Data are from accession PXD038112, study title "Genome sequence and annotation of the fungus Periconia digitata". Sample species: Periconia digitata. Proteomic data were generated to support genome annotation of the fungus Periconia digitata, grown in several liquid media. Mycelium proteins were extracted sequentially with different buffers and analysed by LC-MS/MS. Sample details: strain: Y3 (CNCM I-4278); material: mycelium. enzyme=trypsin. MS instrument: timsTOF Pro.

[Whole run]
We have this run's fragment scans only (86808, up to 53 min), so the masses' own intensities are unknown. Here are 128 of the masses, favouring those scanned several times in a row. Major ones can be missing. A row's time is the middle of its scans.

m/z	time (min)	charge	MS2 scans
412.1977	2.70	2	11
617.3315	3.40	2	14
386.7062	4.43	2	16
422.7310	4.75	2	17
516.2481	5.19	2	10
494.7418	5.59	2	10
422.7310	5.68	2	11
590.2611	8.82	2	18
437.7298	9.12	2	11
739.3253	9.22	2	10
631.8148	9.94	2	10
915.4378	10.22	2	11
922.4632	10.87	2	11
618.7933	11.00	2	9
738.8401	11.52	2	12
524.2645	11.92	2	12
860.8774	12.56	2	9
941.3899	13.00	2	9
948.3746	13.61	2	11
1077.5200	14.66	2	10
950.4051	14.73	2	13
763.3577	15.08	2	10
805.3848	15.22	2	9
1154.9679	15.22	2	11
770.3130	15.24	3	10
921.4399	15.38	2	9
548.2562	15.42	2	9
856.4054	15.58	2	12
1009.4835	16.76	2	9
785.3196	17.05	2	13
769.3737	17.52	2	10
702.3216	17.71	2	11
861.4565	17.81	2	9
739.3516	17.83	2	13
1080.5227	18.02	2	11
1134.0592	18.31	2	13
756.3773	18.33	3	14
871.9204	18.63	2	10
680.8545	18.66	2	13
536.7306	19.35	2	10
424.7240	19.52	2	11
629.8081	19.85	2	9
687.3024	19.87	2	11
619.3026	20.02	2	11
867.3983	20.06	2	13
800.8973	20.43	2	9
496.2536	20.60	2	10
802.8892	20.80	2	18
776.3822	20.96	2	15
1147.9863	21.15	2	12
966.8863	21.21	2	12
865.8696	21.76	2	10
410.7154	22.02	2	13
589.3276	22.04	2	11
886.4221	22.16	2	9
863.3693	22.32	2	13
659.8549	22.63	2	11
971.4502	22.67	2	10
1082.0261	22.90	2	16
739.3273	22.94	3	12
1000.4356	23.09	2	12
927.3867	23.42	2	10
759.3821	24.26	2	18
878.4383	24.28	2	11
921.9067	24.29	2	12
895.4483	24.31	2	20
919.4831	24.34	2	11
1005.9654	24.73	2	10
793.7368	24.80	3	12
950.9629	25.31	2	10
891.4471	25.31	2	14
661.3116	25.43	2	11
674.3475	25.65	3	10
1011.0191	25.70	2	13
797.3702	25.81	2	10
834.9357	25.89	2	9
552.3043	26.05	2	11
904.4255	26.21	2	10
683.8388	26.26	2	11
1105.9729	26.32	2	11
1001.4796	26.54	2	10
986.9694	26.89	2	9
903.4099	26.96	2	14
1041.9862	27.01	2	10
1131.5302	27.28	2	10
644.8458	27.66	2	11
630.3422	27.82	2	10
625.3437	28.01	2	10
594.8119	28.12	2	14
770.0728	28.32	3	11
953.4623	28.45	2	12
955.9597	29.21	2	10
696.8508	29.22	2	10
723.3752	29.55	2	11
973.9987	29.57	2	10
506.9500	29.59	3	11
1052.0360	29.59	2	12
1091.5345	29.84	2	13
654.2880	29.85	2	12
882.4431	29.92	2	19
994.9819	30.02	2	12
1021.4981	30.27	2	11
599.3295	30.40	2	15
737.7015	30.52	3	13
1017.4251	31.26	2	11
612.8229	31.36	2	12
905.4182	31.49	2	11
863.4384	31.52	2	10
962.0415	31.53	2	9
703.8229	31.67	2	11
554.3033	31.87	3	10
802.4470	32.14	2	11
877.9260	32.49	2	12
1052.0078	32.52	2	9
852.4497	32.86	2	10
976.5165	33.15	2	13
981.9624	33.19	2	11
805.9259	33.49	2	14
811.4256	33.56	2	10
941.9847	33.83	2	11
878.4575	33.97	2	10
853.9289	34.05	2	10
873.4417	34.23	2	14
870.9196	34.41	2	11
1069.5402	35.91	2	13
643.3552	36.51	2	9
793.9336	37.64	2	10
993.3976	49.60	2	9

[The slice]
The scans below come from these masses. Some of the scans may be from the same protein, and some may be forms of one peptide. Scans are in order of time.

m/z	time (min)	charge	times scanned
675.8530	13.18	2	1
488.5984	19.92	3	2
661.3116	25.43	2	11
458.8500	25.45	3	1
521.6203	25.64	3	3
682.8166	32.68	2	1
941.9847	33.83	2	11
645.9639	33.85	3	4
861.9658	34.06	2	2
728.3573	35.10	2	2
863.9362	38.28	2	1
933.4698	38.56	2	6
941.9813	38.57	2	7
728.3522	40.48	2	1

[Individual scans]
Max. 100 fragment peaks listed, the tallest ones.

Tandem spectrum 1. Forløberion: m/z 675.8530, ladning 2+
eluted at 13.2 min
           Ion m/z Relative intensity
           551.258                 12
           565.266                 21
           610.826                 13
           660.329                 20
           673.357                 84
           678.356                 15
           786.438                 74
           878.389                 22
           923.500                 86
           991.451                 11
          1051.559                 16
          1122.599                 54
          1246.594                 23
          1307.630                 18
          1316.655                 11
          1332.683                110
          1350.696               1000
Peak assignments: 565.266 (b5); 673.357 (y6); 678.356 (b6); 786.438 (y7); 923.500 (y8); 1051.559 (y9); 1122.599 (y10); 1350.696 (parent)
Likeliest peptide: EVAQHLGENVVR
Reliability: fairly high
Protein: ATP synthase subunit beta (PDIGIT_LOCUS4140, A0A9W4U8R2)

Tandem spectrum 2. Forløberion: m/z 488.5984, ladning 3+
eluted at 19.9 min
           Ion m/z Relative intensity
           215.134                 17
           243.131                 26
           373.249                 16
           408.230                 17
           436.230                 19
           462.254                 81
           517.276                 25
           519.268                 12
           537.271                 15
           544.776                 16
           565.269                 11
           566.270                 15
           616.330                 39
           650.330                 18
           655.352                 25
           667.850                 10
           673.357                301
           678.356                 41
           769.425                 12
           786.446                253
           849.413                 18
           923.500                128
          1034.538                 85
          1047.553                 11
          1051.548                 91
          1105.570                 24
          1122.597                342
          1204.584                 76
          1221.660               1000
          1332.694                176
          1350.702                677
Relative to scan 1, this peptide measures about 113.08 Da heavier. Recurring here: scan 1's y6, y7, y8, y9 and y10. Moved by the same mass: scan 1's b5 to 678.356 (b6 here).
Peak assignments: 215.134 (a2); 243.131 (b2); 373.249 (y3); 436.230 (internal-VAQH); 462.254 (y8 2+); 517.276 (y9-H2O 2+); 537.271 (b10-H2O 2+); 616.330 (y5); 655.352 (y6-H2O); 673.357 (y6); 678.356 (b6); 769.425 (y7-NH3); 786.446 (y7); 923.500 (y8); 1034.538 (y9-NH3); 1051.548 (y9); 1105.570 (y10-NH3); 1122.597 (y10); 1221.660 (y11); 1332.694 (y12-H2O); 1350.702 (y12)
Likeliest peptide: LEVAQHLGENVVR
Reliability: high
Protein: ATP synthase subunit beta (PDIGIT_LOCUS4140, A0A9W4U8R2)

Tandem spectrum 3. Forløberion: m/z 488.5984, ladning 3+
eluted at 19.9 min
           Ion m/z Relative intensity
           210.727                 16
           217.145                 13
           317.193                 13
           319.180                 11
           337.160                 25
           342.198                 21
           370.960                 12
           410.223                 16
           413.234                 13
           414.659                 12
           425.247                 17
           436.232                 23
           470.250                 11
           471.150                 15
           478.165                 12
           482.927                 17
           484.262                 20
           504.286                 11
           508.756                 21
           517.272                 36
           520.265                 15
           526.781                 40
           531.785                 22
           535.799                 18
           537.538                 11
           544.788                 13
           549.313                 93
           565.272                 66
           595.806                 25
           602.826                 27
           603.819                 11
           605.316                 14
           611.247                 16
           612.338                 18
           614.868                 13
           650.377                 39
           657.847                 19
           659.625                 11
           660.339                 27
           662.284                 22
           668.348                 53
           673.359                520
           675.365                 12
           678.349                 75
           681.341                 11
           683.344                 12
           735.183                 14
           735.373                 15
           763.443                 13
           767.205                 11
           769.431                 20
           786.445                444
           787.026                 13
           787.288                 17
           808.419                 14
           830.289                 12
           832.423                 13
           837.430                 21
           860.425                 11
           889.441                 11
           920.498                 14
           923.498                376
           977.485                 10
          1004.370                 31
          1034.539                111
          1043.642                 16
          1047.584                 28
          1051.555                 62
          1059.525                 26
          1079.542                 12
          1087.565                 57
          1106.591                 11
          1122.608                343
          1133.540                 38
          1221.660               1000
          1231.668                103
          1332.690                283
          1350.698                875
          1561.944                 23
Same precursor as scan 2 and at about the same time. Recurring here: that scan's b6, y6, y7, y8, y9, y10, y11 and y12.
Peak assignments: 337.160 (internal-AQH); 342.198 (b3); 413.234 (b4); 482.927 (parent-NH3 3+); 517.272 (y9-H2O 2+); 595.806 (b11 2+); 602.826 (y11-NH3 2+); 660.339 (b6-H2O); 673.359 (y6); 678.349 (b6); 786.445 (y7); 923.498 (y8); 977.485 (b9); 1034.539 (y9-NH3); 1051.555 (y9); 1122.608 (y10); 1221.660 (y11); 1332.690 (y12-H2O); 1350.698 (y12)
Likeliest peptide: LEVAQHLGENVVR
Reliability: high
Protein: ATP synthase subunit beta (PDIGIT_LOCUS4140, A0A9W4U8R2)

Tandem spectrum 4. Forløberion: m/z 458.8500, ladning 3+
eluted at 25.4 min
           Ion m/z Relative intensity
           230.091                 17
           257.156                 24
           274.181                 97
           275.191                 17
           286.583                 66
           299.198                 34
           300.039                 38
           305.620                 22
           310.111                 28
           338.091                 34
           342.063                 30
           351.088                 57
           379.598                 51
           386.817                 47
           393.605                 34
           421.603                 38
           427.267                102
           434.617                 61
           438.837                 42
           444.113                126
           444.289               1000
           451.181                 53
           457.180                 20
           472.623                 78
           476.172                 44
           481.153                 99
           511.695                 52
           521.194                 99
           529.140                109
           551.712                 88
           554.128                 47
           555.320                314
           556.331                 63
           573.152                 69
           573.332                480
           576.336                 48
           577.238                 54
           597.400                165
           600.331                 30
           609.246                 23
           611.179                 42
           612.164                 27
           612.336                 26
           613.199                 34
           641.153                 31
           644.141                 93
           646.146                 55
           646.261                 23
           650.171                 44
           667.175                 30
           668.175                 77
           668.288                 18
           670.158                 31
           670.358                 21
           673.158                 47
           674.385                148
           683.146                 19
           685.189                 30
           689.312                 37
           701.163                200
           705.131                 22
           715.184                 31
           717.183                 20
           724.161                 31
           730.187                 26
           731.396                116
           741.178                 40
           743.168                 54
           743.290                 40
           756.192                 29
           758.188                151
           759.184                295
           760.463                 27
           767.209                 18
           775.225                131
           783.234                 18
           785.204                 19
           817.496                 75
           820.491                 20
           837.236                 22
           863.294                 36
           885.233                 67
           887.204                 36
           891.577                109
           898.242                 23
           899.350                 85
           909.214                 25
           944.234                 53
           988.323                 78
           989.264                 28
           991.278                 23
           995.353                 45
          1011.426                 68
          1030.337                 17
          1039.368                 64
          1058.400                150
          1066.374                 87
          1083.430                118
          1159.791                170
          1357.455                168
Peak assignments: 257.156 (y2-NH3); 427.267 (y4-NH3); 444.289 (y4); 555.320 (y5-H2O); 573.332 (y5); 644.141 (b5); 674.385 (y6); 683.146 (b6-H2O); 701.163 (b6); 731.396 (y7); 899.350 (y8); 1083.430 (y10-H2O)
Likeliest peptide: C(cam)IAMDGTEGLVR and an iron(III) ion in place of three protons (+52.911 Da), position not fixed by the fragments
Reliability: low
Protein: ATP synthase subunit beta (PDIGIT_LOCUS4140, A0A9W4U8R2), if the peptide is right

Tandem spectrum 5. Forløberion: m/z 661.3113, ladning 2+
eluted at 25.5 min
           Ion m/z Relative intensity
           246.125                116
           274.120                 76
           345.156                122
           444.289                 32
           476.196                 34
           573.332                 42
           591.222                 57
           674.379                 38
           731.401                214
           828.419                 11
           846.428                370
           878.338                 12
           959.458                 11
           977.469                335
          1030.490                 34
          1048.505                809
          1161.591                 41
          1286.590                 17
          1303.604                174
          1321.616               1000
Peak assignments: 246.125 (a2); 274.120 (b2); 345.156 (b3); 444.289 (y4); 476.196 (b4); 573.332 (y5); 591.222 (b5); 674.379 (y6); 731.401 (y7); 828.419 (y8-H2O); 846.428 (y8); 878.338 (b8); 959.458 (y9-H2O); 977.469 (y9); 1030.490 (y10-H2O); 1048.505 (y10); 1161.591 (y11); 1321.616 (parent)
Likeliest peptide: C(cam)IAMDGTEGLVR
Reliability: high
Protein: ATP synthase subunit beta (PDIGIT_LOCUS4140, A0A9W4U8R2)

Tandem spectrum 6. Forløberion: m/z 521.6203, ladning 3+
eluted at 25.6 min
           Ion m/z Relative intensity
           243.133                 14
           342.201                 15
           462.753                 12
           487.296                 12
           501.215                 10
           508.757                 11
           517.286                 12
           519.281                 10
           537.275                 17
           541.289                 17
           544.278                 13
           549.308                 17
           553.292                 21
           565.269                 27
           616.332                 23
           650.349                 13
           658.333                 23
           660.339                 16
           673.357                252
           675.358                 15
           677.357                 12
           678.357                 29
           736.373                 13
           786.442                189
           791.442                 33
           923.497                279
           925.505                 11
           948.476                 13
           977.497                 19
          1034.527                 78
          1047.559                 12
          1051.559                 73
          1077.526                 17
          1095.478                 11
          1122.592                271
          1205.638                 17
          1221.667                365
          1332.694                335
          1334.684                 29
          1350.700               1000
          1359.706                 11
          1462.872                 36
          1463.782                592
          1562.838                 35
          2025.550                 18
Relative to scan 2, this peptide measures about 99.07 Da heavier. Shared peaks include that scan's y5, y6, y7, y8, y9, y10, y11 and y12. Moved by the same mass: that scan's b2 to 342.201 (b3 here).
Peak assignments: 243.133 (internal-LE); 342.201 (b3); 487.296 (y4); 553.292 (y10-NH3 2+); 616.332 (y5); 673.357 (y6); 786.442 (y7); 923.497 (y8); 1034.527 (y9-NH3); 1051.559 (y9); 1122.592 (y10); 1221.667 (y11); 1332.694 (y12-H2O); 1350.700 (y12); 1463.782 (y13)
Likeliest peptide: VLEVAQHLGENVVR
Reliability: high
Protein: ATP synthase subunit beta (PDIGIT_LOCUS4140, A0A9W4U8R2)

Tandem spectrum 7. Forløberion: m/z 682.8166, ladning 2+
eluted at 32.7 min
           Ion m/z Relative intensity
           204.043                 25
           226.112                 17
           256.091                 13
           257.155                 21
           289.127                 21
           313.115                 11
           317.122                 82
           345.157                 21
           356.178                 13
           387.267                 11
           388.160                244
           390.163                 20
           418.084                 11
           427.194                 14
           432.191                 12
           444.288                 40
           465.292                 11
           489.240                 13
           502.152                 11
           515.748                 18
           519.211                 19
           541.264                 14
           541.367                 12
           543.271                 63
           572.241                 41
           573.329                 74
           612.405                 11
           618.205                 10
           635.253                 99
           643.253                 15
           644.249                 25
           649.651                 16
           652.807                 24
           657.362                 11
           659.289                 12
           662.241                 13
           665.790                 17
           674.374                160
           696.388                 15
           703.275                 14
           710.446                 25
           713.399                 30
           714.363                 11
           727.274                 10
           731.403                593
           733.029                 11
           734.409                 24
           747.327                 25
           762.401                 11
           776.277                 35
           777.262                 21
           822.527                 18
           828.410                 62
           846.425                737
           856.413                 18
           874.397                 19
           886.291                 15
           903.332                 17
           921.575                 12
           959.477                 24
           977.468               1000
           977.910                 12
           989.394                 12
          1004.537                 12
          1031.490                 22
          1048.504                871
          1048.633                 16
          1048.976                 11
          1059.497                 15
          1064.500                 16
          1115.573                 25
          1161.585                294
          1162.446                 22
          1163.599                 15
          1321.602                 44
Against scan 5, the neutral mass is about 43.01 Da heavier. Recurring here: that scan's y4, y5, y6, y7, y8, y9, y10 and y11. Moved by the same mass: that scan's b2 to 317.122, b3 to 388.160, b4 to 519.211.
Peak assignments: 204.043 (b1); 257.155 (y2-NH3); 289.127 (a2); 317.122 (b2); 387.267 (y3); 388.160 (b3); 444.288 (y4); 489.240 (y9 2+); 515.748 (y10-H2O 2+); 519.211 (b4); 573.329 (y5); 657.362 (y6-NH3); 674.374 (y6); 713.399 (y7-H2O); 714.363 (y7-NH3); 731.403 (y7); 828.410 (y8-H2O); 846.425 (y8); 903.332 (b8-H2O); 959.477 (y9-H2O); 977.468 (y9); 1031.490 (y10-NH3); 1048.504 (y10); 1161.585 (y11)
Likeliest peptide: (carb)-C(cam)IAMDGTEGLVR
Reliability: fairly high
Protein: ATP synthase subunit beta (PDIGIT_LOCUS4140, A0A9W4U8R2)

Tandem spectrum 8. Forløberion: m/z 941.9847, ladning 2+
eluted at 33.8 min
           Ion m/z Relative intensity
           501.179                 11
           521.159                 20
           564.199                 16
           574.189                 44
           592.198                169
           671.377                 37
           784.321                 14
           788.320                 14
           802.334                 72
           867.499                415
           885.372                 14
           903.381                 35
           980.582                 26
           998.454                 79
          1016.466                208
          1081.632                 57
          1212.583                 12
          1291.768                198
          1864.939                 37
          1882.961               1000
Peak assignments: 521.159 (b5); 574.189 (b6-H2O); 592.198 (b6); 671.377 (y7); 784.321 (b8-H2O); 802.334 (b8); 867.499 (y9); 885.372 (b9-H2O); 903.381 (b9); 980.582 (y10); 998.454 (b10-H2O); 1016.466 (b10); 1081.632 (y11); 1212.583 (b12); 1291.768 (y13); 1882.961 (parent)
Likeliest peptide: C(cam)SDTGAPITIPVGPATLGR
Reliability: fairly high
Protein: ATP synthase subunit beta (PDIGIT_LOCUS4140, A0A9W4U8R2)

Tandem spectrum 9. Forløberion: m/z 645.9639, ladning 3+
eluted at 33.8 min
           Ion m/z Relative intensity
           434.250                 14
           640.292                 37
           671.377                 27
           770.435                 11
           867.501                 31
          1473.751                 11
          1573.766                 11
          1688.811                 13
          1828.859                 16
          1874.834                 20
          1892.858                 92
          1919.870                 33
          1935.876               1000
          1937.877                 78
Peak assignments: 434.250 (y9 2+); 640.292 (parent-NH3 3+); 671.377 (y7); 867.501 (y9); 1688.811 (y17); 1935.876 (parent)
Likeliest peptide: C(cam)SDTGAPITIPVGPATLGR with an iron(III) ion in place of three protons (+52.911 Da) (unlocalised)
Reliability: very low
Protein: ATP synthase subunit beta (PDIGIT_LOCUS4140, A0A9W4U8R2), if the peptide is right

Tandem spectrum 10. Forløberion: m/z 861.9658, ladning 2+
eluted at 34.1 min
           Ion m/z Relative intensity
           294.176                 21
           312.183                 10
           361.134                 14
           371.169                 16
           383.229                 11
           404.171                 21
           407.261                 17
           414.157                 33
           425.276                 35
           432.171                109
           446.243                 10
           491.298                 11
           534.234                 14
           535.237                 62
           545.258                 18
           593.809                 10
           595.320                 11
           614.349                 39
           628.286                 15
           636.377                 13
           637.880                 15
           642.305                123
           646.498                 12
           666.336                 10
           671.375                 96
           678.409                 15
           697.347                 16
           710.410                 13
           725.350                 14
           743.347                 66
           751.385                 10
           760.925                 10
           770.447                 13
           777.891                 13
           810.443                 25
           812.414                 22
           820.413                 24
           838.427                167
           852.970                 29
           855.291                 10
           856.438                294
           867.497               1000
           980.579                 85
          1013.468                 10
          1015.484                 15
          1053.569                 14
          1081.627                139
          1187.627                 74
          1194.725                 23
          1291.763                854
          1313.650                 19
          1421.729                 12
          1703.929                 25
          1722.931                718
Compared with scan 8, this peptide measures about 160.04 Da lighter. Recurring here: scan 8's y7, y9, y10, y11 and y13. Shifted by that mass: that scan's b6 to 432.171 (b5 here), b8 to 642.305 (b7 here), b9 to 743.347 (b8 here), b10 to 856.438 (b9 here).
Peak assignments: 361.134 (b4); 383.229 (internal-APIT); 404.171 (a5); 414.157 (b5-H2O); 425.276 (internal-PITI); 432.171 (b5); 614.349 (y6); 637.880 (y13-NH3 2+); 642.305 (b7); 671.375 (y7); 710.410 (y15 2+); 725.350 (b8-H2O); 743.347 (b8); 760.925 (y16 2+); 770.447 (y8); 838.427 (b9-H2O); 852.970 (parent-H2O 2+); 856.438 (b9); 867.497 (y9); 980.579 (y10); 1081.627 (y11); 1194.725 (y12); 1291.763 (y13); 1722.931 (parent)
Likeliest peptide: SDTGAPITIPVGPATLGR
Reliability: high
Protein: ATP synthase subunit beta (PDIGIT_LOCUS4140, A0A9W4U8R2)

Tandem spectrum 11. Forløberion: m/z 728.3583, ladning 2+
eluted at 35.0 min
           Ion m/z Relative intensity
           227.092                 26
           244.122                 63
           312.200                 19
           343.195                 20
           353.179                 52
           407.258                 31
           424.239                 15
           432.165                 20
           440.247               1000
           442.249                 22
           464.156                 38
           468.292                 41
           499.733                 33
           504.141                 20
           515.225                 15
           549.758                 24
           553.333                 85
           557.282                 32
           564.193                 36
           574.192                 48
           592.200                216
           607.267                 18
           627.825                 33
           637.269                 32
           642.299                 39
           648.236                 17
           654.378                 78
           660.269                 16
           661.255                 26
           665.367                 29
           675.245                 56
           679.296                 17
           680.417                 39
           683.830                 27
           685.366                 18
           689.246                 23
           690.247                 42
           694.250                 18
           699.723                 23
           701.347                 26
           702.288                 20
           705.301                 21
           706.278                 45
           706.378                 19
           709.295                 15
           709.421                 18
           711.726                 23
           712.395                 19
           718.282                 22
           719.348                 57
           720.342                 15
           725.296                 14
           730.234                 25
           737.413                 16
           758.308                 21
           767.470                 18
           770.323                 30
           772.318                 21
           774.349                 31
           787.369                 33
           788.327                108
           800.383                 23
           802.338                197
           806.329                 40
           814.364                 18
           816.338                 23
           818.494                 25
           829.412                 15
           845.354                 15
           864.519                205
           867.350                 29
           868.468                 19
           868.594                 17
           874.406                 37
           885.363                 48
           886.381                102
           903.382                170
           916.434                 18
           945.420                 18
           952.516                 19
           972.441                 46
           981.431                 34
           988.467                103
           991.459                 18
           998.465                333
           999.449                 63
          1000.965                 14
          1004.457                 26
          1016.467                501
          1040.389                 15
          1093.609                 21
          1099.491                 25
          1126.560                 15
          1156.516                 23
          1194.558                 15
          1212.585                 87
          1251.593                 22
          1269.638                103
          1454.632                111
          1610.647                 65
Compared with scan 8, the neutral mass is about 427.25 Da lighter. Recurring here: scan 8's b6, b8, b9, b10 and b12. Shifted by that mass: scan 8's y9 to 440.247 (y5 here), y10 to 553.333 (y6 here), y11 to 654.378 (y7 here), y13 to 864.519 (y9 here).
Peak assignments: 343.195 (y4); 440.247 (y5); 553.333 (y6); 574.192 (b6-H2O); 592.200 (b6); 654.378 (y7); 661.255 (a7); 689.246 (b7); 719.348 (parent-H2O 2+); 767.470 (y8); 802.338 (b8); 864.519 (y9); 885.363 (b9-H2O); 903.382 (b9); 988.467 (a10); 998.465 (b10-H2O); 1016.467 (b10); 1093.609 (y12); 1194.558 (b12-H2O); 1212.585 (b12); 1251.593 (b13-H2O)
Likeliest peptide: C(cam)SDTGAPITIPVGPA
Reliability: high
Protein: ATP synthase subunit beta (PDIGIT_LOCUS4140, A0A9W4U8R2)

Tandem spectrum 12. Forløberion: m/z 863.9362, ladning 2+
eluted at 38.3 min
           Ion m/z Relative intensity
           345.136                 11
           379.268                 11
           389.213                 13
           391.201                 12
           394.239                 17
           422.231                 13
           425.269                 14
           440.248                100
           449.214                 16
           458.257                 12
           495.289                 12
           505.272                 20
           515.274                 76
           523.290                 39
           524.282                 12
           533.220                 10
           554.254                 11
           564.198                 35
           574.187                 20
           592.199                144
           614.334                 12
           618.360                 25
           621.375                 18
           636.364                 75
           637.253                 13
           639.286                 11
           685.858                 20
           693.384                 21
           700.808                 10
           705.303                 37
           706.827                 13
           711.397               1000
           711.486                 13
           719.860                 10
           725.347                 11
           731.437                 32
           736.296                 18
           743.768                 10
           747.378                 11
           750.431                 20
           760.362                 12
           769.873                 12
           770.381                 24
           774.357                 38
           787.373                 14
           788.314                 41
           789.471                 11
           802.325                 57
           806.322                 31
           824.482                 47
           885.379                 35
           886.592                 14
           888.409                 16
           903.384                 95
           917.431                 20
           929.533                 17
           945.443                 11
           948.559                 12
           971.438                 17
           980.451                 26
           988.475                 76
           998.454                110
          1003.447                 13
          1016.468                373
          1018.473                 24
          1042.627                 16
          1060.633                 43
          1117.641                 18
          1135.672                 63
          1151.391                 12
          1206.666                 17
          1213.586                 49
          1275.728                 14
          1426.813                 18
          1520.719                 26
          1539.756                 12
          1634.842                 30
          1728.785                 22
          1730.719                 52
Compared with scan 8, this peptide measures about 156.10 Da lighter. Shared peaks include that scan's b6, b8, b9 and b10. Shifted by that mass: scan 8's y7 to 515.274 (y6 here), y9 to 711.397 (y8 here), y10 to 824.482 (y9 here), y13 to 1135.672 (y12 here).
Peak assignments: 345.136 (internal-DTGA); 440.248 (y5-H2O); 458.257 (y5); 515.274 (y6); 574.187 (b6-H2O); 592.199 (b6); 693.384 (y8-H2O); 711.397 (y8); 802.325 (b8); 824.482 (y9); 885.379 (b9-H2O); 903.384 (b9); 988.475 (a10); 998.454 (b10-H2O); 1016.468 (b10); 1117.641 (y12-H2O); 1135.672 (y12); 1520.719 (b16-H2O)
Likeliest peptide: C(cam)SDTGAPITIPVGPATLG
Reliability: fairly high
Protein: ATP synthase subunit beta (PDIGIT_LOCUS4140, A0A9W4U8R2)

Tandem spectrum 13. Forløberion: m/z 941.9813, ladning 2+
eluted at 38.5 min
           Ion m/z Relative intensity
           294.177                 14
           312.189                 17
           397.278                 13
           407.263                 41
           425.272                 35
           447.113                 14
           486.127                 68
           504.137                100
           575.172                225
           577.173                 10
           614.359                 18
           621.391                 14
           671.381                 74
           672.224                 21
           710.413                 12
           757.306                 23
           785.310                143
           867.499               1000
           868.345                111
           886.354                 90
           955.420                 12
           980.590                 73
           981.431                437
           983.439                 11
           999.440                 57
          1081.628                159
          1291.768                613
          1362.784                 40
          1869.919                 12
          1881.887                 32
The same precursor as scan 8, but 5 min later. The peaks in common include that scan's y7, y9, y10, y11 and y13.
Peak assignments: 294.177 (internal-PIT-H2O); 312.189 (internal-PIT); 425.272 (internal-PITI); 614.359 (y6); 621.391 (internal-PITIPV); 671.381 (y7); 710.413 (y15 2+); 867.499 (y9); 980.590 (y10); 1081.628 (y11); 1291.768 (y13)
Likeliest peptide: C(cam)SDTGAPITIPVGPATLGR
Reliability: fairly high
Protein: ATP synthase subunit beta (PDIGIT_LOCUS4140, A0A9W4U8R2)

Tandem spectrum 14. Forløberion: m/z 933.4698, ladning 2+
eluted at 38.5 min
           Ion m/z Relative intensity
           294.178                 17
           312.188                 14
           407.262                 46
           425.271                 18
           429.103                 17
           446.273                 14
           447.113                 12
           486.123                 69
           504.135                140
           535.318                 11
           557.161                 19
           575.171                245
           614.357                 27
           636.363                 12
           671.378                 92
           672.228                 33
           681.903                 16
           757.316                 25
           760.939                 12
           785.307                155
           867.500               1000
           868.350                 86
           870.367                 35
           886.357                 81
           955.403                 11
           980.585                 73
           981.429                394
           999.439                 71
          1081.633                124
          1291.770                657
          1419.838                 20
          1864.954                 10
Compared with scan 13, this peptide measures about 17.02 Da lighter. Shared peaks include that scan's y6, y7, y9, y10, y11 and y13.
Peak assignments: 294.178 (internal-PIT-H2O); 312.188 (internal-PIT); 425.271 (internal-PITI); 429.103 (b4-H2O); 446.273 (y4); 447.113 (b4); 486.123 (b5-H2O); 504.135 (b5); 557.161 (b6-H2O); 575.171 (b6); 614.357 (y6); 671.378 (y7); 672.228 (b7); 681.903 (y14 2+); 757.316 (a8); 760.939 (y16 2+); 785.307 (b8); 867.500 (y9); 868.350 (b9-H2O); 886.357 (b9); 980.585 (y10); 981.429 (b10-H2O); 999.439 (b10); 1081.633 (y11); 1291.770 (y13); 1419.838 (y15)
Likeliest peptide: C(pyrocam)SDTGAPITIPVGPATLGR
Reliability: medium
Protein: ATP synthase subunit beta (PDIGIT_LOCUS4140, A0A9W4U8R2), if the peptide is right

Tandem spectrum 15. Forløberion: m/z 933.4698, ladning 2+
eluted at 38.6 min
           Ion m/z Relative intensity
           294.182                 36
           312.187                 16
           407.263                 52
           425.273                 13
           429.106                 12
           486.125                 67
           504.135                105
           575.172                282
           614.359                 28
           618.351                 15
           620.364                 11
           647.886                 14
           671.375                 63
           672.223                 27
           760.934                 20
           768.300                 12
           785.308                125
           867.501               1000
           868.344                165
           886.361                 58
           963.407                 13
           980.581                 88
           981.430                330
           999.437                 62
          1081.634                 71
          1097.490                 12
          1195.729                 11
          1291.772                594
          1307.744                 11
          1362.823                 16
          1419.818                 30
Compared with scan 13, this peptide measures about 17.02 Da lighter. The peaks in common include scan 13's y6, y7, y9, y10, y11 and y13.
Peak assignments: 312.187 (internal-PIT); 425.273 (internal-PITI); 429.106 (b4-H2O); 486.125 (b5-H2O); 504.135 (b5); 575.172 (b6); 614.359 (y6); 671.375 (y7); 672.223 (b7); 760.934 (y16 2+); 785.308 (b8); 867.501 (y9); 868.344 (b9-H2O); 886.361 (b9); 980.581 (y10); 981.430 (b10-H2O); 999.437 (b10); 1081.634 (y11); 1291.772 (y13); 1362.823 (y14); 1419.818 (y15)
Likeliest peptide: C(pyrocam)SDTGAPITIPVGPATLGR
Reliability: medium
Protein: ATP synthase subunit beta (PDIGIT_LOCUS4140, A0A9W4U8R2), if the peptide is right

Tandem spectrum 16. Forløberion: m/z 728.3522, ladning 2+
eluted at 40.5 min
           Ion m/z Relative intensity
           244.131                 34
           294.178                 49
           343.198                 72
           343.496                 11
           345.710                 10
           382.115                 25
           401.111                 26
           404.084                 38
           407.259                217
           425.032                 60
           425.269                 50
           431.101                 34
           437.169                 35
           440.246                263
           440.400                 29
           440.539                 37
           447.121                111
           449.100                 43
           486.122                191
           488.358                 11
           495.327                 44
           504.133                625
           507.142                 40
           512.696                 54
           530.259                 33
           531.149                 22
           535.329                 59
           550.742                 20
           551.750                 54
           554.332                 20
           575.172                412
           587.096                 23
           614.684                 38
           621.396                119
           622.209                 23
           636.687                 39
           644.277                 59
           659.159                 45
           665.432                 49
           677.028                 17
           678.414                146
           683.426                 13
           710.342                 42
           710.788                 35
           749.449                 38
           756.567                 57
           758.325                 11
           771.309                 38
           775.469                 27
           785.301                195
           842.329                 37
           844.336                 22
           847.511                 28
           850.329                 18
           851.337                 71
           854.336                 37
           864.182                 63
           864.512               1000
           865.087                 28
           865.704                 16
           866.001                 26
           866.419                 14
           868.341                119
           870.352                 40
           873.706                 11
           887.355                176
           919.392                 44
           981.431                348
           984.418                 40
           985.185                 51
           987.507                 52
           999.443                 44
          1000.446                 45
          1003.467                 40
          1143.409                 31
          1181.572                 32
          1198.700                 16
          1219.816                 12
Peak assignments: 244.131 (y3); 343.198 (y4); 440.246 (y5); 621.396 (internal-PITIPV); 749.449 (y8-H2O); 864.512 (y9)
Likeliest peptide: C(cam)SDTGAPITIPVGPA
Reliability: low
Protein: ATP synthase subunit beta (PDIGIT_LOCUS4140, A0A9W4U8R2), if the peptide is right

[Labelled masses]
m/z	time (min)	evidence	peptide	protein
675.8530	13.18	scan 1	EVAQHLGENVVR	ATP synthase subunit beta (A0A9W4U8R2)
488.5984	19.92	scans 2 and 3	LEVAQHLGENVVR	ATP synthase subunit beta (A0A9W4U8R2)
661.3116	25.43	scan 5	C(cam)IAMDGTEGLVR	ATP synthase subunit beta (A0A9W4U8R2)
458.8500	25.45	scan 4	C(cam)IAMDGTEGLVR, carrying an iron(III) ion in place of three protons (+52.911 Da) at an undetermined site (only a guess)	ATP synthase subunit beta (A0A9W4U8R2), if the peptide is right
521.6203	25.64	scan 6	VLEVAQHLGENVVR	ATP synthase subunit beta (A0A9W4U8R2)
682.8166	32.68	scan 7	(carb)-C(cam)IAMDGTEGLVR	ATP synthase subunit beta (A0A9W4U8R2)
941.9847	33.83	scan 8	C(cam)SDTGAPITIPVGPATLGR	ATP synthase subunit beta (A0A9W4U8R2)
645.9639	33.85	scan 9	C(cam)SDTGAPITIPVGPATLGR with an iron(III) ion in place of three protons (+52.911 Da); the site is not settled (only a guess)	ATP synthase subunit beta (A0A9W4U8R2), if the peptide is right
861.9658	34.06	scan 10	SDTGAPITIPVGPATLGR	ATP synthase subunit beta (A0A9W4U8R2)
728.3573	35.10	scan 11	C(cam)SDTGAPITIPVGPA	ATP synthase subunit beta (A0A9W4U8R2)
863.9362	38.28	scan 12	C(cam)SDTGAPITIPVGPATLG	ATP synthase subunit beta (A0A9W4U8R2)
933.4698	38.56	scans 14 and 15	C(pyrocam)SDTGAPITIPVGPATLGR (uncertain)	ATP synthase subunit beta (A0A9W4U8R2), if the peptide is right
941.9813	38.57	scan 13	C(cam)SDTGAPITIPVGPATLGR	ATP synthase subunit beta (A0A9W4U8R2)
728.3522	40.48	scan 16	C(cam)SDTGAPITIPVGPA (only a guess)	ATP synthase subunit beta (A0A9W4U8R2), if the peptide is right

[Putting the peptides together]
- Scans 1, 2, 3, 5, 6, 7, 8, 10, 11, 12 and 13: 8 peptides of ATP synthase subunit beta (PDIGIT_LOCUS4140, A0A9W4U8R2). These scans cover residues 83-108 and 112-130 of its 516 residues. Scans 4, 9, 14, 15 and 16 may belong here too.